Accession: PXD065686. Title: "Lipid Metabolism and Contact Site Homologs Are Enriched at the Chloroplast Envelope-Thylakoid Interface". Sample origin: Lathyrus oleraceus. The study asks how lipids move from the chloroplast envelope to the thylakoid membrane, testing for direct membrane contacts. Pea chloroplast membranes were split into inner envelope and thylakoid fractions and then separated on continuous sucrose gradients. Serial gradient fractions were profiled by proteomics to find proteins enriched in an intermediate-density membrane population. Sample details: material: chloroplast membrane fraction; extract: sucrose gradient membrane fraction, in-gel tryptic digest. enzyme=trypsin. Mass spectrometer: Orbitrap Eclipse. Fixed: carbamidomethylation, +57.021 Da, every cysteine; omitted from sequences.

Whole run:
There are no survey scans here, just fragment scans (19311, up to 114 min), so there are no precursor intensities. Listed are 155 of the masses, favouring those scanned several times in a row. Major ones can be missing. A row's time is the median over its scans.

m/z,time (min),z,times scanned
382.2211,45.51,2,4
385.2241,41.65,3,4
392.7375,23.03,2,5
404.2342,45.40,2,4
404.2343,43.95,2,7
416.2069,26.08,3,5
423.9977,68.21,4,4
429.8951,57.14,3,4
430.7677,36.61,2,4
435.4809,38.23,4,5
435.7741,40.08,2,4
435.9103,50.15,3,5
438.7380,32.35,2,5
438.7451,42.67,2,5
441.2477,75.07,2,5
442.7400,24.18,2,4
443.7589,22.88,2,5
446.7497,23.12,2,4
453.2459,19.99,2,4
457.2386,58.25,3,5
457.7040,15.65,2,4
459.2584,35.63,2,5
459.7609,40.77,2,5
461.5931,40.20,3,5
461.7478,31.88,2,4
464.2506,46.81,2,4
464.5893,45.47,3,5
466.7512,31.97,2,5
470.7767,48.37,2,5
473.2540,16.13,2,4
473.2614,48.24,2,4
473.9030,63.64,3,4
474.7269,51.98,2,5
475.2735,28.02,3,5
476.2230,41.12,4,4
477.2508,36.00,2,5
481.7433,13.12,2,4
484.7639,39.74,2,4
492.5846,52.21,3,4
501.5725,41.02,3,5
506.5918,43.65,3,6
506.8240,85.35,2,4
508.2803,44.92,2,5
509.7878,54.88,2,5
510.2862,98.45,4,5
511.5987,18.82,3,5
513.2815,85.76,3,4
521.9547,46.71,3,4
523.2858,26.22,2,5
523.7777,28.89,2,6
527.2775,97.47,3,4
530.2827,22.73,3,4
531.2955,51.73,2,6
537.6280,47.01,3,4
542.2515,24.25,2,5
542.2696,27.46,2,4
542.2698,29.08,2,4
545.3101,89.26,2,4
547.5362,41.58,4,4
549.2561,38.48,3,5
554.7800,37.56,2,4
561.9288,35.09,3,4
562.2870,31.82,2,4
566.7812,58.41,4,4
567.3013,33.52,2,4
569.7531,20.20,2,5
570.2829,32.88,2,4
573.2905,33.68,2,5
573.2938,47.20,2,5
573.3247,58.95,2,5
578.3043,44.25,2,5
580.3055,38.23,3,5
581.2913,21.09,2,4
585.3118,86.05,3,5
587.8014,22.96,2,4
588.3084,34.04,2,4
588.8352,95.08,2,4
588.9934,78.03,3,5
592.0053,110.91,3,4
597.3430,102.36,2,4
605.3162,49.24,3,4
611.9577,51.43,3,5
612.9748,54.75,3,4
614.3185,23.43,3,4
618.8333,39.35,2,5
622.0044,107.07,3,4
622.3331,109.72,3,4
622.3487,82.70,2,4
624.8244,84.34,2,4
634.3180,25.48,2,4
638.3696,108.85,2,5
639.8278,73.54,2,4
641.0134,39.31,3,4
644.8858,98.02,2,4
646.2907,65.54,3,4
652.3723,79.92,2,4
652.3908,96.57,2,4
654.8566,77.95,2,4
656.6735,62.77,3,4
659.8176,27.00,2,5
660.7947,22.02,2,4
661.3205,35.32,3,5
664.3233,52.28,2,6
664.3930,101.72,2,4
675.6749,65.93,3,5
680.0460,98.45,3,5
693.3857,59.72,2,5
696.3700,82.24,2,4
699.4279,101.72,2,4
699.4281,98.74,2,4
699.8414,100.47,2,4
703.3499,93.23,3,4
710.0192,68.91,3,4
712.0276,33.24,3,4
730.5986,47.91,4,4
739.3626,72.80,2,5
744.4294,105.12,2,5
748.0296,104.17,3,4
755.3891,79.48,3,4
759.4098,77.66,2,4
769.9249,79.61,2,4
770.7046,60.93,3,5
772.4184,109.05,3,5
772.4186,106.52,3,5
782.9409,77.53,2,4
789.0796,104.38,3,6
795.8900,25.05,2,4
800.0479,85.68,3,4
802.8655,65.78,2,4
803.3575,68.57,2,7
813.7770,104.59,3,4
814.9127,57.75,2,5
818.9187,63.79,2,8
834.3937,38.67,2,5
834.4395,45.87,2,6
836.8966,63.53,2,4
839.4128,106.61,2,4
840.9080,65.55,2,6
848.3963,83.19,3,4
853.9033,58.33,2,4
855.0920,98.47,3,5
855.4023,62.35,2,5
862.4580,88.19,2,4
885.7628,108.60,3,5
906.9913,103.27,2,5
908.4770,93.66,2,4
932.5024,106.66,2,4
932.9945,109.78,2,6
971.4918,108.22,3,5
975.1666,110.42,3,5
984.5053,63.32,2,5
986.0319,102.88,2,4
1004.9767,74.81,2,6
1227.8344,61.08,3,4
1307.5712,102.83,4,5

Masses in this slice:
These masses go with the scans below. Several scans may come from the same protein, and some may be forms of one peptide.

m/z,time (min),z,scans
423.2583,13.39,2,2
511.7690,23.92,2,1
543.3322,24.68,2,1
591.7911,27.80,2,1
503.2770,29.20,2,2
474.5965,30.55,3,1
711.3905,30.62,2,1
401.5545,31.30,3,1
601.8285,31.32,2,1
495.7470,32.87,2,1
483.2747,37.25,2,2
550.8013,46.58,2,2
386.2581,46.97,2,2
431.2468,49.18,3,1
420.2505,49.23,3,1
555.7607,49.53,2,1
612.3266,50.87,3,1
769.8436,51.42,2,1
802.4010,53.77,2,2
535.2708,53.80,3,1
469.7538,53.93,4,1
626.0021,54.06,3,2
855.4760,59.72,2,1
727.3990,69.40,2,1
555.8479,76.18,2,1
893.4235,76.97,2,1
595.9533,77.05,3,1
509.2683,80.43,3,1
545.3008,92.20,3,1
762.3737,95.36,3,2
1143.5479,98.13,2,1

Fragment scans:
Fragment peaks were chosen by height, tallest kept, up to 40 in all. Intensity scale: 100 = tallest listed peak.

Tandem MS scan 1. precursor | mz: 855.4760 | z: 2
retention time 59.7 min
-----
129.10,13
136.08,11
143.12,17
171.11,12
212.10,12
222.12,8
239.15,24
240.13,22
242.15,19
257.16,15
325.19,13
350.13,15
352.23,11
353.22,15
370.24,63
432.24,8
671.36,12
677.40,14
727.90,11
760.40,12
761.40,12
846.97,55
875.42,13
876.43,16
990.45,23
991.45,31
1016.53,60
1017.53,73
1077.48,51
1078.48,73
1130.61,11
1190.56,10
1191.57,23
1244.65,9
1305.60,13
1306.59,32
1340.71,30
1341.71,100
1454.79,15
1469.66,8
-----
Best match: QKLPNLPGTSIEGVEK
How sure: 0.90
Alternative assignments: none
Source protein: transketolase (KIW84_066448, A0A9D4WI64)
Annotation:
m/z 432.24: y4
m/z 761.40: y7 +SIE
m/z 1016.53: y10 +PGT
m/z 1340.71: y13 +PNL
m/z 257.16: b2 +QK
m/z 370.24: b3 +L
m/z 129.10: y1-H2O
m/z 239.15: b2-H2O
m/z 240.13: b2-NH3
m/z 352.23: b3-H2O
m/z 353.22: b3-NH3
m/z 325.19: int LPN
m/z 1017.53: y10 isotope
Probable second peptide in the scan: GLAYDISDDQQDITR (2+, m/z 855.40): b2 171.11, b3 242.15, y6 760.40, y7 875.42, y8 990.45, y9 1077.48, y10 1190.56, y11 1305.60

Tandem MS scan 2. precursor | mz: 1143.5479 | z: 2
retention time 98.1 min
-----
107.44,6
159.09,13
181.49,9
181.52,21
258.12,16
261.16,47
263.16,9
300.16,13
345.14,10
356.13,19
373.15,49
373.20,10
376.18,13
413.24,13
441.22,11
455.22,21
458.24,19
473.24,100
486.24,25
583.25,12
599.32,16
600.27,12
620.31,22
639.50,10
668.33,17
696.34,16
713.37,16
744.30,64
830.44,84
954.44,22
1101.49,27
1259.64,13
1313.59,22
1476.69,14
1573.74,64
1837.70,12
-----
Best match: WADILNPGCVNTDPIFPN[Deamidated]NK
How sure: 0.95
Alternative assignments: none
Source protein: Chlorophyll a-b binding protein, chloroplastic (lhaB, Q41038)
Annotation:
m/z 261.16: y2 +NK
m/z 376.18: y3 +N[Deamidated]
m/z 473.24: y4 +P
m/z 620.31: y5 +F
m/z 830.44: y7 +PI
m/z 1259.64: y11
m/z 1476.69: y13 +GC
m/z 1573.74: y14 +P
m/z 258.12: b2 +WA
m/z 373.15: b3 +D
m/z 486.24: b4 +I
m/z 599.32: b5 +L
m/z 713.37: b6 +N
m/z 696.34: b6-NH3
m/z 458.24: a4
m/z 413.24: int ADIL
m/z 159.09: immonium W

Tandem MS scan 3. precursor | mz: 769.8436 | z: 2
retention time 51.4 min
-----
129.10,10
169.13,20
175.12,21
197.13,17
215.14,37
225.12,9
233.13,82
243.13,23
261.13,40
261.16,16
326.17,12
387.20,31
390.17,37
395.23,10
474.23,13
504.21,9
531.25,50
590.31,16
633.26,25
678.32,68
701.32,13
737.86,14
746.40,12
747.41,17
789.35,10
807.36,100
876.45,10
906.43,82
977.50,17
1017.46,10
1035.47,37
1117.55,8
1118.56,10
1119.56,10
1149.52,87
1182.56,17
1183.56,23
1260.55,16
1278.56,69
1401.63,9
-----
Best match: M[Oxidation]LENEVEFGSPDR
How sure: 0.99
Alternative assignments: none
Source protein: ATP-dependent zinc metalloprotease FTSH 7 (KIW84_011674, A0A9D5BFK3)
Annotation:
m/z 175.12: y1 +R
m/z 387.20: y3 +PD
m/z 474.23: y4 +S
m/z 531.25: y5 +G
m/z 678.32: y6 +F
m/z 807.36: y7 +E
m/z 906.43: y8 +V
m/z 1035.47: y9 +E
m/z 1149.52: y10 +N
m/z 1278.56: y11 +E
m/z 261.13: b2 +M[Oxidation]L
m/z 390.17: b3 +E
m/z 504.21: b4 +N
m/z 633.26: b5 +E
m/z 789.35: y7-H2O
m/z 1017.46: y9-H2O
m/z 1260.55: y11-H2O
m/z 197.13: b2-CH4SO
m/z 326.17: b3-CH4SO
m/z 233.13: a2
m/z 215.14: int LE-CO
m/z 225.12: int LE-H2O
m/z 243.13: int LE

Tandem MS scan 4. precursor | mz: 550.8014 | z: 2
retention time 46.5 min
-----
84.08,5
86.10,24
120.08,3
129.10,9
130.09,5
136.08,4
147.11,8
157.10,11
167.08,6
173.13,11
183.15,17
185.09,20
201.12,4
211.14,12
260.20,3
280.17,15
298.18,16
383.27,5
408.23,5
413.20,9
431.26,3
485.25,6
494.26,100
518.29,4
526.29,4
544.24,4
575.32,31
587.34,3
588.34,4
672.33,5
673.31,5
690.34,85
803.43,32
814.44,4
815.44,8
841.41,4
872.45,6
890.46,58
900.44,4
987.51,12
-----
Best match: LPSIN[Deamidated]GSGNLK
How sure: 0.99
Alternative assignments: none
Source protein: Myelin-associated oligodendrocyte basic protein (KIW84_030383, A0A9D5ATV1)
Annotation:
m/z 147.11: y1 +K
m/z 260.20: y2 +L
m/z 431.26: y4 +GN
m/z 518.29: y5 +S
m/z 575.32: y6 +G
m/z 690.34: y7 +N[Deamidated]
m/z 803.43: y8 +I
m/z 890.46: y9 +S
m/z 987.51: y10 +P
m/z 494.26: y10²⁺
m/z 211.14: b2 +LP
m/z 298.18: b3 +S
m/z 526.29: b5 +IN[Deamidated]
m/z 841.41: b9
m/z 129.10: y1-H2O
m/z 130.09: y1-NH3
m/z 672.33: y7-H2O
m/z 673.31: y7-NH3
m/z 872.45: y9-H2O
m/z 485.25: y10-H2O²⁺
m/z 280.17: b3-H2O
m/z 183.15: a2
m/z 157.10: int PS-CO
m/z 167.08: int PS-H2O
m/z 173.13: int SI-CO
m/z 185.09: int PS
m/z 201.12: int SI
m/z 413.20: int PSIN[Deamidated]
m/z 84.08: immonium K-NH3
m/z 86.10: immonium L/I

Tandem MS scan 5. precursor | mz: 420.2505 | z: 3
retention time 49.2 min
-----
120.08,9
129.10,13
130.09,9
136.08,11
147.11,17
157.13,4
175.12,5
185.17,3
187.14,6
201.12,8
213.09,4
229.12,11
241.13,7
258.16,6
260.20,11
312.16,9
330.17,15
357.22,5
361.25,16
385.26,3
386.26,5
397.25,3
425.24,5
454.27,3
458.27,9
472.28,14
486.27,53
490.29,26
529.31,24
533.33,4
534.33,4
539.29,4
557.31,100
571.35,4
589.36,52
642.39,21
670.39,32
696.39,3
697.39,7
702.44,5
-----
Best match: TRVEAIVETIK
How sure: 0.99
Alternative assignments: none
Source protein: ATP synthase epsilon chain, chloroplastic (atpE, P05039)
Annotation:
m/z 147.11: y1 +K
m/z 260.20: y2 +I
m/z 361.25: y3 +T
m/z 490.29: y4 +E
m/z 589.36: y5 +V
m/z 702.44: y6 +I
m/z 258.16: b2 +TR
m/z 357.22: b3 +V
m/z 486.27: b4 +E
m/z 557.31: b5 +A
m/z 670.39: b6 +I
m/z 129.10: y1-H2O
m/z 130.09: y1-NH3
m/z 472.28: y4-H2O
m/z 571.35: y5-H2O
m/z 241.13: b2-NH3
m/z 539.29: b5-H2O
m/z 458.27: a4
m/z 529.31: a5
m/z 642.39: a6
m/z 201.12: int VE-CO
m/z 229.12: int VE
m/z 312.16: int VET-H2O
m/z 330.17: int VET

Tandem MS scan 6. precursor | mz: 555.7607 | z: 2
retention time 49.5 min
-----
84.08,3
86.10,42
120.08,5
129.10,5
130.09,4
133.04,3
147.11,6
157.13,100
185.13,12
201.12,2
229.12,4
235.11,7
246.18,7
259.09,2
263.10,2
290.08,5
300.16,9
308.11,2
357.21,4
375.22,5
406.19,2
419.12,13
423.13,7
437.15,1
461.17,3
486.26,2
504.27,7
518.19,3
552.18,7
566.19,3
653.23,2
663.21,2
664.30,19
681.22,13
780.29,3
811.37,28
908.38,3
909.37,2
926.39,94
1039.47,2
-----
Best match: AIDFCEEVK
How sure: 0.99
Alternative assignments: none
Source protein: L-ascorbate peroxidase (KIW84_073920, A0A9D4ZZP7)
Annotation:
m/z 147.11: y1 +K
m/z 246.18: y2 +V
m/z 375.22: y3 +E
m/z 504.27: y4 +E
m/z 664.30: y5 +C
m/z 811.37: y6 +F
m/z 406.19: y6²⁺
m/z 926.39: y7 +D
m/z 1039.47: y8 +I
m/z 185.13: b2 +AI
m/z 300.16: b3 +D
m/z 129.10: y1-H2O
m/z 130.09: y1-NH3
m/z 357.21: y3-H2O
m/z 486.26: y4-H2O
m/z 908.38: y7-H2O
m/z 909.37: y7-NH3
m/z 157.13: a2
m/z 201.12: int ID-CO
m/z 229.12: int ID
m/z 235.11: int DF-CO
m/z 259.09: int EE
m/z 263.10: int DF
m/z 290.08: int CE
m/z 308.11: int FC
m/z 419.12: int CEE
m/z 423.13: int DFC
m/z 437.15: int FCE
m/z 518.19: int CEEV
m/z 552.18: int DFCE
m/z 566.19: int FCEE
m/z 84.08: immonium K-NH3
m/z 86.10: immonium L/I
m/z 120.08: immonium F
m/z 133.04: immonium C(cam)

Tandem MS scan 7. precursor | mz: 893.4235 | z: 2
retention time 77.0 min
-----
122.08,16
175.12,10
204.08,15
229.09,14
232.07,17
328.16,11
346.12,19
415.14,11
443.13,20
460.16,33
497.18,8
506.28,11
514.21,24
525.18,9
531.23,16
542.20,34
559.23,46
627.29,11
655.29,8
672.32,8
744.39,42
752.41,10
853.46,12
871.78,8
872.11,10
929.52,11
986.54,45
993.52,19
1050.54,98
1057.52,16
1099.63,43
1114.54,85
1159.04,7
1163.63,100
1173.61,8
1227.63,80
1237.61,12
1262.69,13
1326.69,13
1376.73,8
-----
Best match: CANNVLGGM[Oxidation]TFVM[Oxidation]LAR
How sure: 0.99
Alternative assignments: none
Source protein: Protein RETICULATA-RELATED 3 (KIW84_033874, A0A9D4XWY1)
Annotation:
m/z 175.12: y1 +R
m/z 506.28: y4 +M[Oxidation]LA
m/z 752.41: y6 +FV
m/z 853.46: y7 +T
m/z 1057.52: y9 +GM[Oxidation]
m/z 1114.54: y10 +G
m/z 1227.63: y11 +L
m/z 1326.69: y12 +V
m/z 232.07: b2 +CA
m/z 346.12: b3 +N
m/z 460.16: b4 +N
m/z 559.23: b5 +V
m/z 672.32: b6 +L
m/z 993.52: y9-CH4SO
m/z 1050.54: y10-CH4SO
m/z 1163.63: y11-CH4SO
m/z 1262.69: y12-CH4SO
m/z 1376.73: y13-CH4SO
m/z 443.13: b4-NH3
m/z 542.20: b5-NH3
m/z 655.29: b6-NH3
m/z 204.08: a2
m/z 531.23: a5
m/z 229.09: int NN
m/z 328.16: int NNV

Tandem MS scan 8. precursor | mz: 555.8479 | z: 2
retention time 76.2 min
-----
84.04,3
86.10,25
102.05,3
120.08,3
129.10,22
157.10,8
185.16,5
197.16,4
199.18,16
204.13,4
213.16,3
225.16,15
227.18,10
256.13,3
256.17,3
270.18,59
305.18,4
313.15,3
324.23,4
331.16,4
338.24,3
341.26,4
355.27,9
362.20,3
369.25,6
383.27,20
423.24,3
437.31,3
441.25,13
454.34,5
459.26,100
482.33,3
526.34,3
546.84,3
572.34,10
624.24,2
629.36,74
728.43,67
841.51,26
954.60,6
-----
Best match: GVLLVGLPGTGK
How sure: 0.99
Alternative assignments: none
Source protein: ATP-dependent zinc metalloprotease FTSH 7 (KIW84_011674, A0A9D5BFK3)
Annotation:
m/z 204.13: y2 +GK
m/z 305.18: y3 +T
m/z 362.20: y4 +G
m/z 459.26: y5 +P
m/z 572.34: y6 +L
m/z 629.36: y7 +G
m/z 728.43: y8 +V
m/z 841.51: y9 +L
m/z 954.60: y10 +L
m/z 157.10: b2 +GV
m/z 270.18: b3 +L
m/z 383.27: b4 +L
m/z 482.33: b5 +V
m/z 441.25: y5-H2O
m/z 129.10: a2
m/z 355.27: a4
m/z 454.34: a5
m/z 546.84: parent-H2O²⁺
m/z 185.16: int VL-CO
m/z 199.18: int LL-CO
m/z 213.16: int VL
m/z 227.18: int LL
m/z 256.13: int PGT
m/z 313.15: int PGTG
m/z 86.10: immonium L/I

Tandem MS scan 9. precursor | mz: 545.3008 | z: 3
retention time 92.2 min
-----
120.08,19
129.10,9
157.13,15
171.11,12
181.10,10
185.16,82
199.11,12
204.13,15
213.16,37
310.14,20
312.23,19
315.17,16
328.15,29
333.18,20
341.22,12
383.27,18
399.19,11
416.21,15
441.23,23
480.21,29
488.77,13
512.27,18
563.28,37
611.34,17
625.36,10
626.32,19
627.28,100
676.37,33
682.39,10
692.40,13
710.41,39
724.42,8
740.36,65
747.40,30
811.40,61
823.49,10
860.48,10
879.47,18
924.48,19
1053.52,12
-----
Best match: LVVAPTELAIFM[Oxidation]EGK
How sure: 0.99
Alternative assignments: none
Source protein: ATP-dependent zinc metalloprotease FTSH 7 (KIW84_011674, A0A9D5BFK3)
Annotation:
m/z 204.13: y2 +GK
m/z 333.18: y3 +E
m/z 480.21: y4 +M[Oxidation]
m/z 627.28: y5 +F
m/z 740.36: y6 +I
m/z 811.40: y7 +A
m/z 924.48: y8 +L
m/z 1053.52: y9 +E
m/z 626.32: y11²⁺ +PT
m/z 213.16: b2 +LV
m/z 312.23: b3 +V
m/z 383.27: b4 +A
m/z 710.41: b7 +PTE
m/z 823.49: b8 +L
m/z 129.10: y1-H2O
m/z 315.17: y3-H2O
m/z 416.21: y4-CH4SO
m/z 563.28: y5-CH4SO
m/z 676.37: y6-CH4SO
m/z 747.40: y7-CH4SO
m/z 860.48: y8-CH4SO
m/z 692.40: b7-H2O
m/z 185.16: a2
m/z 171.11: int VA
m/z 181.10: int PT-H2O
m/z 199.11: int PT
m/z 310.14: int PTE-H2O
m/z 328.15: int PTE
m/z 399.19: int APTE
m/z 441.23: int PTEL
m/z 512.27: int PTELA
m/z 625.36: int PTELAI
m/z 120.08: immonium F

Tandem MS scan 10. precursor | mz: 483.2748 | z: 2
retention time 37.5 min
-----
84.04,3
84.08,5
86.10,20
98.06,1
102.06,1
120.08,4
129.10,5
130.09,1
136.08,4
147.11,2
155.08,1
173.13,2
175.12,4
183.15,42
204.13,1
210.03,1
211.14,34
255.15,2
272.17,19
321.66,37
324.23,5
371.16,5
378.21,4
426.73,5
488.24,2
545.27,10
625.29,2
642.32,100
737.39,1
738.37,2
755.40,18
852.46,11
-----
Best match: IPLPGSEPR
How sure: 0.99
Alternative assignments: none
Source protein: ATP-dependent zinc metalloprotease FTSH 7 (KIW84_011674, A0A9D5BFK3)
Annotation:
m/z 175.12: y1 +R
m/z 272.17: y2 +P
m/z 488.24: y4 +SE
m/z 545.27: y5 +G
m/z 642.32: y6 +P
m/z 321.66: y6²⁺
m/z 755.40: y7 +L
m/z 378.21: y7²⁺
m/z 852.46: y8 +P
m/z 426.73: y8²⁺
m/z 211.14: b2 +IP
m/z 324.23: b3 +L
m/z 255.15: y2-NH3
m/z 625.29: y6-NH3
m/z 737.39: y7-H2O
m/z 738.37: y7-NH3
m/z 183.15: a2
m/z 155.08: int PG
m/z 371.16: int PGSE
m/z 84.04: immonium E-H2O
m/z 86.10: immonium L/I
m/z 102.06: immonium E

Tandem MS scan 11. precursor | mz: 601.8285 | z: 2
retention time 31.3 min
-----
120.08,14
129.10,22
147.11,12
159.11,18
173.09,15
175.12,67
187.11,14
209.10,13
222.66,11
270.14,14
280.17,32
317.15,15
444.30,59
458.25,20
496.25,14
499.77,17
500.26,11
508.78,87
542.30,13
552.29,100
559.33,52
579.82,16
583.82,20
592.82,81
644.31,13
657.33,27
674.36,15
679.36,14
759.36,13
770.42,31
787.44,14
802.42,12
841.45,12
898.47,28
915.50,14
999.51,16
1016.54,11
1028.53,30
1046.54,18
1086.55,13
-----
Best match: VSTGALDDIRR
How sure: 0.99
Alternative assignments: none
Source protein: ATP-dependent zinc metalloprotease FTSH 7 (KIW84_011674, A0A9D5BFK3)
Annotation:
m/z 175.12: y1 +R
m/z 444.30: y3 +IR
m/z 559.33: y4 +D
m/z 674.36: y5 +D
m/z 787.44: y6 +L
m/z 915.50: y8 +GA
m/z 458.25: y8²⁺
m/z 1016.54: y9 +T
m/z 508.78: y9²⁺
m/z 552.29: y10²⁺ +S
m/z 187.11: b2 +VS
m/z 759.36: b8
m/z 1028.53: b10 +IR
m/z 542.30: y4-NH3
m/z 657.33: y5-NH3
m/z 770.42: y6-NH3
m/z 841.45: y7-NH3
m/z 898.47: y8-NH3
m/z 999.51: y9-NH3
m/z 499.77: y9-H2O²⁺
m/z 500.26: y9-NH3²⁺
m/z 1086.55: y10-NH3
m/z 270.14: b3-H2O
m/z 159.11: a2
m/z 592.82: parent-H2O²⁺
m/z 317.15: int STGA

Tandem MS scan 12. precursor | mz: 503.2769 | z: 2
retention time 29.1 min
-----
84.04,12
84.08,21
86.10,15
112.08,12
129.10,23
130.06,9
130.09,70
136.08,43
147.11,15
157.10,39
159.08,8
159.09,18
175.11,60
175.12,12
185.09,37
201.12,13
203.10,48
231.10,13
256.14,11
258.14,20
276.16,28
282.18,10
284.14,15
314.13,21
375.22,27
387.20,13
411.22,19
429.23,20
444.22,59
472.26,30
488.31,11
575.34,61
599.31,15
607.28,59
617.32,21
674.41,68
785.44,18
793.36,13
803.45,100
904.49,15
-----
Best match: TTEVSLVEK
How sure: 0.99
Alternative assignments: none
Source protein: transketolase (KIW84_066448, A0A9D4WI64)
Annotation:
m/z 147.11: y1 +K
m/z 276.16: y2 +E
m/z 375.22: y3 +V
m/z 488.31: y4 +L
m/z 575.34: y5 +S
m/z 674.41: y6 +V
m/z 803.45: y7 +E
m/z 904.49: y8 +T
m/z 203.10: b2 +TT
m/z 129.10: y1-H2O
m/z 130.09: y1-NH3
m/z 258.14: y2-H2O
m/z 785.44: y7-H2O
m/z 185.09: b2-H2O
m/z 314.13: b3-H2O
m/z 175.11: a2
m/z 201.12: int SL
m/z 231.10: int TE
m/z 429.23: int EVSL
m/z 84.04: immonium E-H2O
m/z 84.08: immonium K-NH3
m/z 86.10: immonium L/I
Probable second peptide in the scan: KVASSGSPWYGPDR (3+, m/z 502.92): y1 175.12, y3 387.20, y4 444.22, y5 607.28, b7 617.32, y6 793.36

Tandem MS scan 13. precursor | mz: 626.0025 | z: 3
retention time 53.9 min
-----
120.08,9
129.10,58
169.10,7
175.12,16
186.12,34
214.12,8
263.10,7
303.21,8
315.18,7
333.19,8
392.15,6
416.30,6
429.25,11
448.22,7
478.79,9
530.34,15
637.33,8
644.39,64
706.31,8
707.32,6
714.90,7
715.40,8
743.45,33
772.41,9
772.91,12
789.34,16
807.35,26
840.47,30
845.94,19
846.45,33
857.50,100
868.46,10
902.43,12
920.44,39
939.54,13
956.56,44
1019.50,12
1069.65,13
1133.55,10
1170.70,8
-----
Best match: GKFDEETLVNVNNIKR
How sure: 0.99
Alternative assignments: none
Source protein: Myelin-associated oligodendrocyte basic protein (KIW84_030383, A0A9D5ATV1)
Annotation:
m/z 175.12: y1 +R
m/z 303.21: y2 +K
m/z 416.30: y3 +I
m/z 530.34: y4 +N
m/z 644.39: y5 +N
m/z 743.45: y6 +V
m/z 857.50: y7 +N
m/z 429.25: y7²⁺
m/z 956.56: y8 +V
m/z 478.79: y8²⁺
m/z 1069.65: y9 +L
m/z 1170.70: y10 +T
m/z 714.90: y12²⁺ +EE
m/z 772.41: y13²⁺ +D
m/z 845.94: y14²⁺ +F
m/z 186.12: b2 +GK
m/z 333.19: b3 +F
m/z 448.22: b4 +D
m/z 706.31: b6 +EE
m/z 807.35: b7 +T
m/z 920.44: b8 +L
m/z 1019.50: b9 +V
m/z 1133.55: b10 +N
m/z 840.47: y7-NH3
m/z 939.54: y8-NH3
m/z 169.10: b2-NH3
m/z 315.18: b3-H2O
m/z 789.34: b7-H2O
m/z 902.43: b8-H2O
m/z 214.12: int VN
m/z 263.10: int FD
m/z 392.15: int FDE
m/z 120.08: immonium F
m/z 715.40: y12²⁺ isotope
m/z 772.91: y13²⁺ isotope
m/z 846.45: y14²⁺ isotope

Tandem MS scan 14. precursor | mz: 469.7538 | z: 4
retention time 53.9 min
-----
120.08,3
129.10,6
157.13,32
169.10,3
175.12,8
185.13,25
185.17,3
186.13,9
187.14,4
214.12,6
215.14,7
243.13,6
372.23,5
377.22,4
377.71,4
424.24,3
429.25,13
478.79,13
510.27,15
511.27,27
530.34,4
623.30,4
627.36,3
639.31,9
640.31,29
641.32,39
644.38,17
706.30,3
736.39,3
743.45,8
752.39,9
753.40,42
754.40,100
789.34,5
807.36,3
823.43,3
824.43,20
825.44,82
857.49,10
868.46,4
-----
The same neutral mass as scan 13, in a different charge state and at about the same time. The peaks in common include scan 13's b6, y1, y4, y5, y6, y7, y7²⁺ and y8²⁺.
Best match: GKFDEETLVNVNNIKR
How sure: 0.99
Alternative assignments: none
Source protein: Myelin-associated oligodendrocyte basic protein (KIW84_030383, A0A9D5ATV1)
Annotation:
m/z 175.12: y1 +R
m/z 530.34: y4 +NIK
m/z 644.38: y5 +N
m/z 743.45: y6 +V
m/z 372.23: y6²⁺
m/z 857.49: y7 +N
m/z 429.25: y7²⁺
m/z 478.79: y8²⁺ +V
m/z 706.30: b6
m/z 627.36: y5-NH3
m/z 169.10: b2-NH3
m/z 789.34: b7-H2O
m/z 120.08: immonium F
Probable second peptide in the scan: IALESFTR (2+, m/z 468.76): b2 185.13, y4 510.27, y5 639.31, y6 752.39, y7 823.43

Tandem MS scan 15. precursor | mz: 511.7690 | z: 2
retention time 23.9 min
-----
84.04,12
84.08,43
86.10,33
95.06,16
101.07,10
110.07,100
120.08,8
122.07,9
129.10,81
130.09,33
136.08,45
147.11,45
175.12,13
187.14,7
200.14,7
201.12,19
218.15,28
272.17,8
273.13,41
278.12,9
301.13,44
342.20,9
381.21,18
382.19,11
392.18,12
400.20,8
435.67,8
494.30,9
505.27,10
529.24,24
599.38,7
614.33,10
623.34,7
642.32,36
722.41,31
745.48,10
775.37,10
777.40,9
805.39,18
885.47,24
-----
Best match: HYVELYAK
How sure: 0.99
Alternative assignments: none
Source protein: L-ascorbate peroxidase (KIW84_073920, A0A9D4ZZP7)
Annotation:
m/z 147.11: y1 +K
m/z 218.15: y2 +A
m/z 381.21: y3 +Y
m/z 494.30: y4 +L
m/z 623.34: y5 +E
m/z 722.41: y6 +V
m/z 885.47: y7 +Y
m/z 301.13: b2 +HY
m/z 400.20: b3 +V
m/z 529.24: b4 +E
m/z 642.32: b5 +L
m/z 805.39: b6 +Y
m/z 129.10: y1-H2O
m/z 130.09: y1-NH3
m/z 200.14: y2-H2O
m/z 201.12: y2-NH3
m/z 382.19: b3-H2O
m/z 273.13: a2
m/z 614.33: a5
m/z 777.40: a6
m/z 342.20: int VEL
m/z 392.18: int YVE
m/z 505.27: int YVEL
m/z 84.04: immonium E-H2O
m/z 84.08: immonium K-NH3
m/z 86.10: immonium L/I
m/z 110.07: immonium H
m/z 136.08: immonium Y

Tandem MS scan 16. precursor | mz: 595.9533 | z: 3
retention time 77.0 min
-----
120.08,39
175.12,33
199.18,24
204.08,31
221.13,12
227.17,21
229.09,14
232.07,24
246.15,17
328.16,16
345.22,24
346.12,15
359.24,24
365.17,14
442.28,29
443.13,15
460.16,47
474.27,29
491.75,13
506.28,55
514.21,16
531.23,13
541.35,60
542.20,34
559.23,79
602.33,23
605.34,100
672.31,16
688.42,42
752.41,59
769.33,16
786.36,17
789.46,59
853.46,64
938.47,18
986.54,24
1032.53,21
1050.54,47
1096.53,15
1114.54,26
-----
Same neutral mass as scan 7, in a different charge state and at about the same time. Recurring here: that scan's b4, b5, b6, y1, y4, y6, y7 and y10.
Best match: CANNVLGGM[Oxidation]TFVM[Oxidation]LAR
How sure: 0.99
Alternative assignments: none
Source protein: Protein RETICULATA-RELATED 3 (KIW84_033874, A0A9D4XWY1)
Annotation:
m/z 175.12: y1 +R
m/z 246.15: y2 +A
m/z 359.24: y3 +L
m/z 506.28: y4 +M[Oxidation]
m/z 605.34: y5 +V
m/z 752.41: y6 +F
m/z 853.46: y7 +T
m/z 1114.54: y10 +GGM[Oxidation]
m/z 232.07: b2 +CA
m/z 346.12: b3 +N
m/z 460.16: b4 +N
m/z 559.23: b5 +V
m/z 672.31: b6 +L
m/z 786.36: b8 +GG
m/z 442.28: y4-CH4SO
m/z 541.35: y5-CH4SO
m/z 688.42: y6-CH4SO
m/z 789.46: y7-CH4SO
m/z 491.75: y8-H2O²⁺
m/z 1050.54: y10-CH4SO
m/z 1096.53: y10-H2O
m/z 443.13: b4-NH3
m/z 542.20: b5-NH3
m/z 769.33: b8-NH3
m/z 204.08: a2
m/z 531.23: a5
m/z 229.09: int NN
m/z 328.16: int NNV
m/z 120.08: immonium F

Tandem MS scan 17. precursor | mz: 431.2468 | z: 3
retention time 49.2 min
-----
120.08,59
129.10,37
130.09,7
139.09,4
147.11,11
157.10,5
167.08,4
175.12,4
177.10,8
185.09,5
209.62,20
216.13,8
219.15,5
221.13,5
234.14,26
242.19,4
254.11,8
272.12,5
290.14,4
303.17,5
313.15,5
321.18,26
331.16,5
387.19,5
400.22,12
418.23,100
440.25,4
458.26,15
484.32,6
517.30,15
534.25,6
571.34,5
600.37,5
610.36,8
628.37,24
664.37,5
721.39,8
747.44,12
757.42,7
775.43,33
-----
Best match: KLSELGFVPSSK
How sure: 0.99
Alternative assignments: none
Source protein: L-ascorbate peroxidase (KIW84_073920, A0A9D4ZZP7)
Annotation:
m/z 147.11: y1 +K
m/z 234.14: y2 +S
m/z 321.18: y3 +S
m/z 418.23: y4 +P
m/z 209.62: y4²⁺
m/z 517.30: y5 +V
m/z 664.37: y6 +F
m/z 721.39: y7 +G
m/z 242.19: b2 +KL
m/z 458.26: b4 +SE
m/z 571.34: b5 +L
m/z 628.37: b6 +G
m/z 775.43: b7 +F
m/z 129.10: y1-H2O
m/z 130.09: y1-NH3
m/z 216.13: y2-H2O
m/z 303.17: y3-H2O
m/z 400.22: y4-H2O
m/z 440.25: b4-H2O
m/z 610.36: b6-H2O
m/z 757.42: b7-H2O
m/z 600.37: a6
m/z 747.44: a7
m/z 157.10: int PS-CO
m/z 167.08: int PS-H2O
m/z 185.09: int PS
m/z 254.11: int PSS-H2O
m/z 272.12: int PSS
m/z 387.19: int SELG
m/z 120.08: immonium F

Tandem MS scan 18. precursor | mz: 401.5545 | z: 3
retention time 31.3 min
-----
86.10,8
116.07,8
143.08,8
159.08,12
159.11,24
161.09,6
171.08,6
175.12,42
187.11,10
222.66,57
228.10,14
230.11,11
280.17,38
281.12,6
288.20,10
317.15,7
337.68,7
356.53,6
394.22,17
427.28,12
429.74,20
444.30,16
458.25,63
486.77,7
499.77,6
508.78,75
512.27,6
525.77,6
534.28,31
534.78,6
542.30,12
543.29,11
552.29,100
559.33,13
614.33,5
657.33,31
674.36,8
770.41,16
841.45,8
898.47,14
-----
The same neutral mass as scan 11, in a different charge state and at about the same time. Shared peaks include that scan's b2, y1, y3, y4, y5, y8²⁺, y9²⁺ and y10²⁺.
Best match: VSTGALDDIRR
How sure: 0.99
Alternative assignments: none
Source protein: ATP-dependent zinc metalloprotease FTSH 7 (KIW84_011674, A0A9D5BFK3)
Annotation:
m/z 175.12: y1 +R
m/z 444.30: y3 +IR
m/z 222.66: y3²⁺
m/z 559.33: y4 +D
m/z 280.17: y4²⁺
m/z 674.36: y5 +D
m/z 337.68: y5²⁺
m/z 394.22: y6²⁺ +L
m/z 429.74: y7²⁺ +A
m/z 458.25: y8²⁺ +G
m/z 508.78: y9²⁺ +T
m/z 552.29: y10²⁺ +S
m/z 187.11: b2 +VS
m/z 427.28: y3-NH3
m/z 542.30: y4-NH3
m/z 657.33: y5-NH3
m/z 770.41: y6-NH3
m/z 841.45: y7-NH3
m/z 898.47: y8-NH3
m/z 499.77: y9-H2O²⁺
m/z 543.29: y10-H2O²⁺
m/z 159.11: a2
m/z 159.08: int TG
m/z 230.11: int TGA
m/z 317.15: int STGA
m/z 86.10: immonium L/I

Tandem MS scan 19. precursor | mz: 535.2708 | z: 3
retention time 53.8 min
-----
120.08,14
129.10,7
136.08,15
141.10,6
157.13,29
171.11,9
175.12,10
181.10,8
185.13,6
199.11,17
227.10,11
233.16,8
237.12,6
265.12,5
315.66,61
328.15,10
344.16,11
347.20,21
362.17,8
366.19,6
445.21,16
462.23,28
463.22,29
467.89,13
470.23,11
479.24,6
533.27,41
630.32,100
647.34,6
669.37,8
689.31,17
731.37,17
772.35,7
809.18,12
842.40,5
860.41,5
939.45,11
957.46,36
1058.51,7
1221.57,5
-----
Best match: ALPTYTPETPADATR
How sure: 0.99
Alternative assignments: none
Source protein: transketolase (KIW84_066448, A0A9D4WI64)
Annotation:
m/z 175.12: y1 +R
m/z 347.20: y3 +AT
m/z 462.23: y4 +D
m/z 533.27: y5 +A
m/z 630.32: y6 +P
m/z 315.66: y6²⁺
m/z 731.37: y7 +T
m/z 366.19: y7²⁺
m/z 860.41: y8 +E
m/z 957.46: y9 +P
m/z 479.24: y9²⁺
m/z 1058.51: y10 +T
m/z 1221.57: y11 +Y
m/z 185.13: b2 +AL
m/z 647.34: b6
m/z 445.21: y4-NH3
m/z 842.40: y8-H2O
m/z 939.45: y9-H2O
m/z 470.23: y9-H2O²⁺
m/z 157.13: a2
m/z 171.11: int PT-CO
m/z 181.10: int PT-H2O
m/z 199.11: int PT
m/z 227.10: int PE
m/z 237.12: int TY-CO
m/z 265.12: int TY
m/z 328.15: int TPE
m/z 344.16: int PTY-H2O
m/z 362.17: int PTY
m/z 463.22: int PTYT
m/z 689.31: int PTYTPE
m/z 136.08: immonium Y

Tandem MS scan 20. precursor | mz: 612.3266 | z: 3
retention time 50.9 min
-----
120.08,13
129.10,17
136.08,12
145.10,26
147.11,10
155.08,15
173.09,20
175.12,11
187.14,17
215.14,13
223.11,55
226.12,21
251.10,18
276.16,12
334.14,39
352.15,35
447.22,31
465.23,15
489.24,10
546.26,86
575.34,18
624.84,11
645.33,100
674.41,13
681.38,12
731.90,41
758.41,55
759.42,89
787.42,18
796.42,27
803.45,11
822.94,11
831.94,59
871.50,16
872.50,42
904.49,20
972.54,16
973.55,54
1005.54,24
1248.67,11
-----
Compared with scan 12, this peptide measures about 829.42 Da heavier. Shared peaks include scan 12's y1, y2, y5, y6, y7 and y8.
Best match: ATAETLDKTTEVSLVEK
How sure: 0.99
Alternative assignments: none
Source protein: transketolase (KIW84_066448, A0A9D4WI64)
Annotation:
m/z 147.11: y1 +K
m/z 276.16: y2 +E
m/z 575.34: y5 +SLV
m/z 674.41: y6 +V
m/z 803.45: y7 +E
m/z 904.49: y8 +T
m/z 1005.54: y9 +T
m/z 1248.67: y11 +DK
m/z 624.84: y11²⁺
m/z 681.38: y12²⁺ +L
m/z 731.90: y13²⁺ +T
m/z 796.42: y14²⁺ +E
m/z 831.94: y15²⁺ +A
m/z 173.09: b2 +AT
m/z 129.10: y1-H2O
m/z 787.42: y14-H2O²⁺
m/z 822.94: y15-H2O²⁺
m/z 155.08: b2-H2O
m/z 226.12: b3-H2O
m/z 145.10: a2

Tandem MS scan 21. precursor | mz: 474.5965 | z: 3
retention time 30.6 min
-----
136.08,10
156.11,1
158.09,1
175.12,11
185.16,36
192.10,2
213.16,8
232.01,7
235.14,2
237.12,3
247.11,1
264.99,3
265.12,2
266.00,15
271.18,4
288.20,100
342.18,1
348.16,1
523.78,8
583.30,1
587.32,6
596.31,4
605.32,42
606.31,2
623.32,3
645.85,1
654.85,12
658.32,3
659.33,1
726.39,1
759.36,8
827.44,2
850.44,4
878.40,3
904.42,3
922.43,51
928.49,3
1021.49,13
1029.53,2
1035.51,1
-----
Best match: IVYTTTRPSDIR
How sure: 0.99
Alternative assignments: none
Source protein: ATP-dependent zinc metalloprotease FTSH 7 (KIW84_011674, A0A9D5BFK3)
Annotation:
m/z 175.12: y1 +R
m/z 288.20: y2 +I
m/z 587.32: y5 +PSD
m/z 523.78: y9²⁺
m/z 605.32: y10²⁺ +Y
m/z 654.85: y11²⁺ +V
m/z 213.16: b2 +IV
m/z 158.09: y1-NH3
m/z 271.18: y2-NH3
m/z 237.12: y4-NH3²⁺
m/z 726.39: y6-NH3
m/z 827.44: y7-NH3
m/z 928.49: y8-NH3
m/z 1029.53: y9-NH3
m/z 596.31: y10-H2O²⁺
m/z 645.85: y11-H2O²⁺
m/z 185.16: a2
m/z 247.11: int YT-H2O
m/z 265.12: int YT
m/z 136.08: immonium Y

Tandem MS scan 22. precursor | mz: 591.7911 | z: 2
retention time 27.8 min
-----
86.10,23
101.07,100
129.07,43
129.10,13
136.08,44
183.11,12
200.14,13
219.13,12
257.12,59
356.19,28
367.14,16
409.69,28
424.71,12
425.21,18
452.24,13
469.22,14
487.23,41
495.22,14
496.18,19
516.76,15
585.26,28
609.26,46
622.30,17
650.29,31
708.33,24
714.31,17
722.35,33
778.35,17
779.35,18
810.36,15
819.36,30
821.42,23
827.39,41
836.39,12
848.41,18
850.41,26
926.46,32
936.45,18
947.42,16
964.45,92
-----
Best match: GAQVIEHDNLS
How sure: 0.99
Alternative assignments: none
Source protein: Photosynthetic NDH subunit of subcomplex B 2, chloroplastic (KIW84_032995, A0A9D4XZ08)
Annotation:
m/z 219.13: y2 +LS
m/z 585.26: y5 +HDN
m/z 714.31: y6 +E
m/z 827.39: y7 +I
m/z 926.46: y8 +V
m/z 129.07: b2 +GA
m/z 257.12: b3 +Q
m/z 356.19: b4 +V
m/z 850.41: b8
m/z 964.45: b9 +N
m/z 810.36: y7-NH3
m/z 947.42: b9-NH3
m/z 101.07: a2
m/z 936.45: a9
m/z 367.14: int HDN
m/z 495.22: int IEHD
m/z 496.18: int EHDN
m/z 86.10: immonium L/I

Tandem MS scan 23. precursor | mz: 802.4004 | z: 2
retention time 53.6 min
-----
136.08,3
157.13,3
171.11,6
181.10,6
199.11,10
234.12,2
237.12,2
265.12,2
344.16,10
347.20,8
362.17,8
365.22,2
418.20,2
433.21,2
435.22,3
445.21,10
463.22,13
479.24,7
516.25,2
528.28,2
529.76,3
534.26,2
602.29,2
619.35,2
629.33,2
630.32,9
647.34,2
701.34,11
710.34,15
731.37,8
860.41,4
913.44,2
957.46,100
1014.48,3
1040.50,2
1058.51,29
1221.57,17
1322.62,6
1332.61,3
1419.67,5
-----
The same neutral mass as scan 19, at another charge and at about the same time. Recurring here: that scan's y3, y6, y7, y8, y9, y9²⁺, y10 and y11.
Best match: ALPTYTPETPADATR
How sure: 0.99
Alternative assignments: none
Source protein: transketolase (KIW84_066448, A0A9D4WI64)
Annotation:
m/z 347.20: y3 +ATR
m/z 630.32: y6 +PAD
m/z 731.37: y7 +T
m/z 860.41: y8 +E
m/z 957.46: y9 +P
m/z 479.24: y9²⁺
m/z 1058.51: y10 +T
m/z 529.76: y10²⁺
m/z 1221.57: y11 +Y
m/z 1322.62: y12 +T
m/z 1419.67: y13 +P
m/z 710.34: y13²⁺
m/z 647.34: b6
m/z 445.21: y4-NH3
m/z 516.25: y5-NH3
m/z 1040.50: y10-H2O
m/z 602.29: y11-H2O²⁺
m/z 701.34: y13-H2O²⁺
m/z 365.22: b4-H2O
m/z 528.28: b5-H2O
m/z 629.33: b6-H2O
m/z 157.13: a2
m/z 619.35: a6
m/z 171.11: int PT-CO
m/z 181.10: int PT-H2O
m/z 199.11: int PT
m/z 237.12: int TY-CO
m/z 265.12: int TY
m/z 344.16: int PTY-H2O
m/z 362.17: int PTY
m/z 463.22: int PTYT
m/z 136.08: immonium Y

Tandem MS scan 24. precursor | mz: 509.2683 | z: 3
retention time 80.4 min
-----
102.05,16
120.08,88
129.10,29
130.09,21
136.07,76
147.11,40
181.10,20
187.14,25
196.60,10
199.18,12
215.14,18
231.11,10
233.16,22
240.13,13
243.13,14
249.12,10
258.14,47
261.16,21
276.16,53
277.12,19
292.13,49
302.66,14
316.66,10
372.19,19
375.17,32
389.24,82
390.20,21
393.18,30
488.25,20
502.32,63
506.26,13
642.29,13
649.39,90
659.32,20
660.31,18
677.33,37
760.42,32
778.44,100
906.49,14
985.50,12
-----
Best match: YQTLNGAEFLLEK
How sure: 0.99
Alternative assignments: none
Source protein: Protein RETICULATA-RELATED 3 (KIW84_033874, A0A9D4XWY1)
Annotation:
m/z 147.11: y1 +K
m/z 276.16: y2 +E
m/z 389.24: y3 +L
m/z 502.32: y4 +L
m/z 649.39: y5 +F
m/z 778.44: y6 +E
m/z 906.49: y8 +GA
m/z 292.13: b2 +YQ
m/z 393.18: b3 +T
m/z 506.26: b4 +L
m/z 677.33: b6 +NG
m/z 129.10: y1-H2O
m/z 130.09: y1-NH3
m/z 258.14: y2-H2O
m/z 760.42: y6-H2O
m/z 375.17: b3-H2O
m/z 488.25: b4-H2O
m/z 659.32: b6-H2O
m/z 660.31: b6-NH3
m/z 187.14: int TL-CO
m/z 215.14: int TL
m/z 233.16: int FL-CO
m/z 243.13: int LE
m/z 249.12: int EF-CO
m/z 261.16: int FL
m/z 277.12: int EF
m/z 372.19: int EFL-H2O
m/z 390.20: int EFL
m/z 102.05: immonium E
m/z 120.08: immonium F
m/z 136.07: immonium Y

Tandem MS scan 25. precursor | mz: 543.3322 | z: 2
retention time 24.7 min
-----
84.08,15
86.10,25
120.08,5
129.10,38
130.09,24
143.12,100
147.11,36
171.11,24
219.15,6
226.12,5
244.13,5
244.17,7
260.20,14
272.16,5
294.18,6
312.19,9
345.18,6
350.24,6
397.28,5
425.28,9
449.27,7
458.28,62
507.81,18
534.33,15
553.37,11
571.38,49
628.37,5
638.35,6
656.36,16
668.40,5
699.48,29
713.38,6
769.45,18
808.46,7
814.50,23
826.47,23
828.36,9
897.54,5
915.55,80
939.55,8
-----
Best match: AVTDKPTLIK
How sure: 0.99
Alternative assignments: none
Source protein: transketolase (KIW84_066448, A0A9D4WI64)
Annotation:
m/z 147.11: y1 +K
m/z 260.20: y2 +I
m/z 571.38: y5 +PTL
m/z 699.48: y6 +K
m/z 350.24: y6²⁺
m/z 814.50: y7 +D
m/z 915.55: y8 +T
m/z 458.28: y8²⁺
m/z 507.81: y9²⁺ +V
m/z 171.11: b2 +AV
m/z 272.16: b3 +T
m/z 713.38: b7
m/z 826.47: b8 +L
m/z 939.55: b9 +I
m/z 129.10: y1-H2O
m/z 130.09: y1-NH3
m/z 553.37: y5-H2O
m/z 897.54: y8-H2O
m/z 449.27: y8-H2O²⁺
m/z 808.46: b8-H2O
m/z 143.12: a2
m/z 244.17: a3
m/z 534.33: parent-H2O²⁺
m/z 244.13: int DK
m/z 294.18: int PTL-H2O
m/z 312.19: int PTL
m/z 345.18: int TDK
m/z 425.28: int PTLI
m/z 84.08: immonium K-NH3
m/z 86.10: immonium L/I

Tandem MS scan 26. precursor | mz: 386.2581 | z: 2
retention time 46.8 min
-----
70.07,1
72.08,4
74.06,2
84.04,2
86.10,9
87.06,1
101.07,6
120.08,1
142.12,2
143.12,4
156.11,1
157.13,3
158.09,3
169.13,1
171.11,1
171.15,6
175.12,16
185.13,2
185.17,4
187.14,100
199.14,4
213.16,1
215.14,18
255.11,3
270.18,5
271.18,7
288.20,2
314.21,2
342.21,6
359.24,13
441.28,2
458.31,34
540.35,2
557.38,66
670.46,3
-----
Best match: TLVVALR
How sure: 0.99
Alternative assignments: none
Source protein: Protein RETICULATA-RELATED 3 (KIW84_033874, A0A9D4XWY1)
Annotation:
m/z 175.12: y1 +R
m/z 288.20: y2 +L
m/z 359.24: y3 +A
m/z 458.31: y4 +V
m/z 557.38: y5 +V
m/z 670.46: y6 +L
m/z 215.14: b2 +TL
m/z 314.21: b3 +V
m/z 158.09: y1-NH3
m/z 271.18: y2-NH3
m/z 342.21: y3-NH3
m/z 441.28: y4-NH3
m/z 540.35: y5-NH3
m/z 74.06: a1
m/z 187.14: a2
m/z 143.12: int VA-CO
m/z 157.13: int AL-CO
m/z 171.11: int VA
m/z 171.15: int VV-CO
m/z 185.13: int AL
m/z 185.17: int LV-CO
m/z 199.14: int VV
m/z 213.16: int LV
m/z 270.18: int VVA
m/z 72.08: immonium V
m/z 86.10: immonium L/I

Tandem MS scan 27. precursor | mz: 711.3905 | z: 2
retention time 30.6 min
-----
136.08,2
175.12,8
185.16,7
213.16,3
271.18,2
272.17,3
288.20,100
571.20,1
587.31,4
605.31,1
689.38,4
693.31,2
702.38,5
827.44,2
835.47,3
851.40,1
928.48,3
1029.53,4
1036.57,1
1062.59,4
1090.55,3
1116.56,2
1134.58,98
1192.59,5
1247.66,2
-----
The same neutral mass as scan 21, in a different charge state and at about the same time. Recurring here: scan 21's b2, y1, y2, y5 and y10²⁺.
Best match: IVYTTTRPSDIR
How sure: 0.90
Alternative assignments: none
Source protein: ATP-dependent zinc metalloprotease FTSH 7 (KIW84_011674, A0A9D5BFK3)
Annotation:
m/z 175.12: y1 +R
m/z 288.20: y2 +I
m/z 587.31: y5 +PSD
m/z 605.31: y10²⁺
m/z 213.16: b2 +IV
m/z 835.47: b7
m/z 1134.58: b10 +PSD
m/z 1247.66: b11 +I
m/z 271.18: y2-NH3
m/z 827.44: y7-NH3
m/z 928.48: y8-NH3
m/z 1029.53: y9-NH3
m/z 1192.59: y10-NH3
m/z 1116.56: b10-H2O
m/z 185.16: a2
m/z 702.38: parent-H2O²⁺
m/z 136.08: immonium Y

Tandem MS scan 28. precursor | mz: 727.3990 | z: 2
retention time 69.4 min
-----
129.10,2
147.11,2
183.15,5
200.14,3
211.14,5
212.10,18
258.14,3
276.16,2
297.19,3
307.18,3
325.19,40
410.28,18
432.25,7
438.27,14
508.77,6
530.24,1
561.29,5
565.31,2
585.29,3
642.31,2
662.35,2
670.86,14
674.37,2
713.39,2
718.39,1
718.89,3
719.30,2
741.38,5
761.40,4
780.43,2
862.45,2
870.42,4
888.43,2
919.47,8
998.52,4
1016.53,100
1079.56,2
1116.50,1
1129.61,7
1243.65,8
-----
Compared with scan 1, the neutral mass is about 256.15 Da lighter. The peaks in common include scan 1's y4, y7 and y10.
Best match: LPNLPGTSIEGVEK
How sure: 0.99
Alternative assignments: none
Source protein: transketolase (KIW84_066448, A0A9D4WI64)
Annotation:
m/z 147.11: y1 +K
m/z 276.16: y2 +E
m/z 432.25: y4 +GV
m/z 561.29: y5 +E
m/z 674.37: y6 +I
m/z 761.40: y7 +S
m/z 862.45: y8 +T
m/z 919.47: y9 +G
m/z 1016.53: y10 +P
m/z 508.77: y10²⁺
m/z 1129.61: y11 +L
m/z 565.31: y11²⁺
m/z 1243.65: y12 +N
m/z 670.86: y13²⁺ +P
m/z 211.14: b2 +LP
m/z 325.19: b3 +N
m/z 438.27: b4 +L
m/z 780.43: b8
m/z 129.10: y1-H2O
m/z 258.14: y2-H2O
m/z 998.52: y10-H2O
m/z 662.35: y13-NH3²⁺
m/z 307.18: b3-H2O
m/z 183.15: a2
m/z 297.19: a3
m/z 410.28: a4
m/z 718.39: parent-H2O²⁺
m/z 718.89: parent-NH3²⁺
m/z 212.10: int PN
m/z 585.29: int PGTSIE

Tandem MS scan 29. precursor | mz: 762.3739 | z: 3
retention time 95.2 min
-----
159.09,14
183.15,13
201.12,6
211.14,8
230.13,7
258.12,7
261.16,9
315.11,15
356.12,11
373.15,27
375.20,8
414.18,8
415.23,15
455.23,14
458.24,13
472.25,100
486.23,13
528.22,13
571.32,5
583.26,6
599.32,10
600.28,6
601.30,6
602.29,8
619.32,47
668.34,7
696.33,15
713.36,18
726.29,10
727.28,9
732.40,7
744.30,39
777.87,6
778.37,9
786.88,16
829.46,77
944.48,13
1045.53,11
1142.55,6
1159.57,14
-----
Against scan 2, the neutral mass is about 0.98 Da lighter. Recurring here: that scan's b2, b3, b4, b5, b6 and y2. Moved by the same mass: scan 2's y3 to 375.20, y4 to 472.25, y5 to 619.32, y7 to 829.46.
Best match: WADILNPGCVNTDPIFPNNK
How sure: 0.99
Alternative assignments: none
Source protein: Chlorophyll a-b binding protein, chloroplastic (lhaB, Q41038)
Annotation:
m/z 261.16: y2 +NK
m/z 375.20: y3 +N
m/z 472.25: y4 +P
m/z 619.32: y5 +F
m/z 732.40: y6 +I
m/z 829.46: y7 +P
m/z 415.23: y7²⁺
m/z 944.48: y8 +D
m/z 1045.53: y9 +T
m/z 1159.57: y10 +N
m/z 786.88: y14²⁺
m/z 258.12: b2 +WA
m/z 373.15: b3 +D
m/z 486.23: b4 +I
m/z 599.32: b5 +L
m/z 713.36: b6 +N
m/z 455.23: y4-NH3
m/z 602.29: y5-NH3
m/z 1142.55: y10-NH3
m/z 777.87: y14-H2O²⁺
m/z 778.37: y14-NH3²⁺
m/z 696.33: b6-NH3
m/z 230.13: a2
m/z 458.24: a4
m/z 571.32: a5
m/z 183.15: int PI-CO
m/z 211.14: int PI
m/z 315.11: int PGC
m/z 414.18: int PGCV
m/z 528.22: int PGCVN
m/z 159.09: immonium W

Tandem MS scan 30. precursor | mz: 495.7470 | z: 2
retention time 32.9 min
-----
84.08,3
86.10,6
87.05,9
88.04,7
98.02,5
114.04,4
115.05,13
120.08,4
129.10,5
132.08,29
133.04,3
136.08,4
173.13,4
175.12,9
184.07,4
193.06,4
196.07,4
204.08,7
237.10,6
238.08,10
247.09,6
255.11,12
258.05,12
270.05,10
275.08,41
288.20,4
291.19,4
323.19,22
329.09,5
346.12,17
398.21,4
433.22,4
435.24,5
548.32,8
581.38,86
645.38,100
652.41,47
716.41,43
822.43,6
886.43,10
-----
Best match: NCAPLM[Oxidation]LR
How sure: 0.99
Alternative assignments: none
Source protein: L-ascorbate peroxidase (KIW84_073920, A0A9D4ZZP7)
Annotation:
m/z 175.12: y1 +R
m/z 288.20: y2 +L
m/z 435.24: y3 +M[Oxidation]
m/z 548.32: y4 +L
m/z 645.38: y5 +P
m/z 323.19: y5²⁺
m/z 716.41: y6 +A
m/z 275.08: b2 +NC
m/z 346.12: b3 +A
m/z 581.38: y5-CH4SO
m/z 291.19: y5-CH4SO²⁺
m/z 652.41: y6-CH4SO
m/z 258.05: b2-NH3
m/z 329.09: b3-NH3
m/z 87.05: a1
m/z 247.09: a2
m/z 86.10: immonium L/I
m/z 133.04: immonium C(cam)

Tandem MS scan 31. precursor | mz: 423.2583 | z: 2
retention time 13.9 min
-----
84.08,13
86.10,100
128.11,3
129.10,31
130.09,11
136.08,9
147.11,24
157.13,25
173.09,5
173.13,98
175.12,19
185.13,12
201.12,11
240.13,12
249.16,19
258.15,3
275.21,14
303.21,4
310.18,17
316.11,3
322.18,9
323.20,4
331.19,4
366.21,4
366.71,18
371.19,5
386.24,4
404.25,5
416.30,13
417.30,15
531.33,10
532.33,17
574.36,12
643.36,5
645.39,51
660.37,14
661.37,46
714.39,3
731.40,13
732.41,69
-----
Best match: SIAGIEKK
How sure: 0.99
Alternative assignments: none
Source protein: ATP-dependent zinc metalloprotease FTSH 7 (KIW84_011674, A0A9D5BFK3)
Annotation:
m/z 147.11: y1 +K
m/z 275.21: y2 +K
m/z 404.25: y3 +E
m/z 574.36: y5 +GI
m/z 645.39: y6 +A
m/z 323.20: y6²⁺
m/z 201.12: b2 +SI
m/z 129.10: y1-H2O
m/z 130.09: y1-NH3
m/z 386.24: y3-H2O
m/z 173.13: a2
m/z 240.13: int EK-H2O
m/z 258.15: int EK
m/z 371.19: int AGIE
m/z 84.08: immonium K-NH3
m/z 86.10: immonium L/I
Probable second peptide in the scan: IAEDLKR (2+, m/z 422.75): y1 175.12, b2 185.13, y2 303.21, y3 416.30, y4 531.33, y5 660.37, y6 731.40

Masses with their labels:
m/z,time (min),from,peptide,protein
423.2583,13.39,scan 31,SIAGIEKK,ATP-dependent zinc metalloprotease FTSH 7 (A0A9D5BFK3)
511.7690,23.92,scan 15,HYVELYAK,L-ascorbate peroxidase (A0A9D4ZZP7)
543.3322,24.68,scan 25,AVTDKPTLIK,transketolase (A0A9D4WI64)
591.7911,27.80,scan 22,GAQVIEHDNLS,"Photosynthetic NDH subunit of subcomplex B 2, chloroplastic (A0A9D4XZ08)"
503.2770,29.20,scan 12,TTEVSLVEK,transketolase (A0A9D4WI64)
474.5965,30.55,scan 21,IVYTTTRPSDIR,ATP-dependent zinc metalloprotease FTSH 7 (A0A9D5BFK3)
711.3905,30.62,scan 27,IVYTTTRPSDIR,ATP-dependent zinc metalloprotease FTSH 7 (A0A9D5BFK3)
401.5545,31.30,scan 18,VSTGALDDIRR,ATP-dependent zinc metalloprotease FTSH 7 (A0A9D5BFK3)
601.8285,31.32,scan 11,VSTGALDDIRR,ATP-dependent zinc metalloprotease FTSH 7 (A0A9D5BFK3)
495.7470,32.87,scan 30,NCAPLM[Oxidation]LR,L-ascorbate peroxidase (A0A9D4ZZP7)
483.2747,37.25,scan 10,IPLPGSEPR,ATP-dependent zinc metalloprotease FTSH 7 (A0A9D5BFK3)
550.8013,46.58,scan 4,LPSIN[Deamidated]GSGNLK,Myelin-associated oligodendrocyte basic protein (A0A9D5ATV1)
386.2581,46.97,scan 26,TLVVALR,Protein RETICULATA-RELATED 3 (A0A9D4XWY1)
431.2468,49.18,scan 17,KLSELGFVPSSK,L-ascorbate peroxidase (A0A9D4ZZP7)
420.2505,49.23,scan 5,TRVEAIVETIK,atpE
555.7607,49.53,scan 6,AIDFCEEVK,L-ascorbate peroxidase (A0A9D4ZZP7)
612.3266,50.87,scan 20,ATAETLDKTTEVSLVEK,transketolase (A0A9D4WI64)
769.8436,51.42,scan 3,M[Oxidation]LENEVEFGSPDR,ATP-dependent zinc metalloprotease FTSH 7 (A0A9D5BFK3)
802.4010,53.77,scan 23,ALPTYTPETPADATR,transketolase (A0A9D4WI64)
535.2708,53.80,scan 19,ALPTYTPETPADATR,transketolase (A0A9D4WI64)
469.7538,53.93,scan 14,GKFDEETLVNVNNIKR,Myelin-associated oligodendrocyte basic protein (A0A9D5ATV1)
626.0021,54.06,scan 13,GKFDEETLVNVNNIKR,Myelin-associated oligodendrocyte basic protein (A0A9D5ATV1)
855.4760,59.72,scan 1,QKLPNLPGTSIEGVEK,transketolase (A0A9D4WI64)
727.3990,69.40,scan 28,LPNLPGTSIEGVEK,transketolase (A0A9D4WI64)
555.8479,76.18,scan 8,GVLLVGLPGTGK,ATP-dependent zinc metalloprotease FTSH 7 (A0A9D5BFK3)
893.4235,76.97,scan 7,CANNVLGGM[Oxidation]TFVM[Oxidation]LAR,Protein RETICULATA-RELATED 3 (A0A9D4XWY1)
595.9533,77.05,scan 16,CANNVLGGM[Oxidation]TFVM[Oxidation]LAR,Protein RETICULATA-RELATED 3 (A0A9D4XWY1)
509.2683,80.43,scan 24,YQTLNGAEFLLEK,Protein RETICULATA-RELATED 3 (A0A9D4XWY1)
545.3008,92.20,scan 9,LVVAPTELAIFM[Oxidation]EGK,ATP-dependent zinc metalloprotease FTSH 7 (A0A9D5BFK3)
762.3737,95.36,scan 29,WADILNPGCVNTDPIFPNNK,lhaB
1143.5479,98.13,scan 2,WADILNPGCVNTDPIFPN[Deamidated]NK,lhaB

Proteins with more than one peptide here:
- Scans 1, 12, 19, 20, 23, 25 and 28: 6 peptides of transketolase (KIW84_066448, A0A9D4WI64). These scans cover residues 62-78, 307-316, 415-429 and 594-609 of its 739 residues.
- Scans 3, 8, 9, 10, 11, 18, 21, 27 and 31: 7 peptides of ATP-dependent zinc metalloprotease FTSH 7 (KIW84_011674, A0A9D5BFK3). These scans cover residues 166-174, 245-256, 262-274, 359-370, 567-574, 665-675 and 776-790 of its 801 residues.
- Scans 4, 13 and 14: 2 peptides of Myelin-associated oligodendrocyte basic protein (KIW84_030383, A0A9D5ATV1). These scans cover residues 281-296 and 326-336 of its 381 residues.
- Scans 6, 15, 17 and 30: 4 peptides of L-ascorbate peroxidase (KIW84_073920, A0A9D4ZZP7). These scans cover residues 67-74, 113-121, 254-261 and 276-287 of its 324 residues.
- Scans 7, 16, 24 and 26: 3 peptides of Protein RETICULATA-RELATED 3 (KIW84_033874, A0A9D4XWY1). These scans cover residues 259-271 and 280-302 of its 342 residues.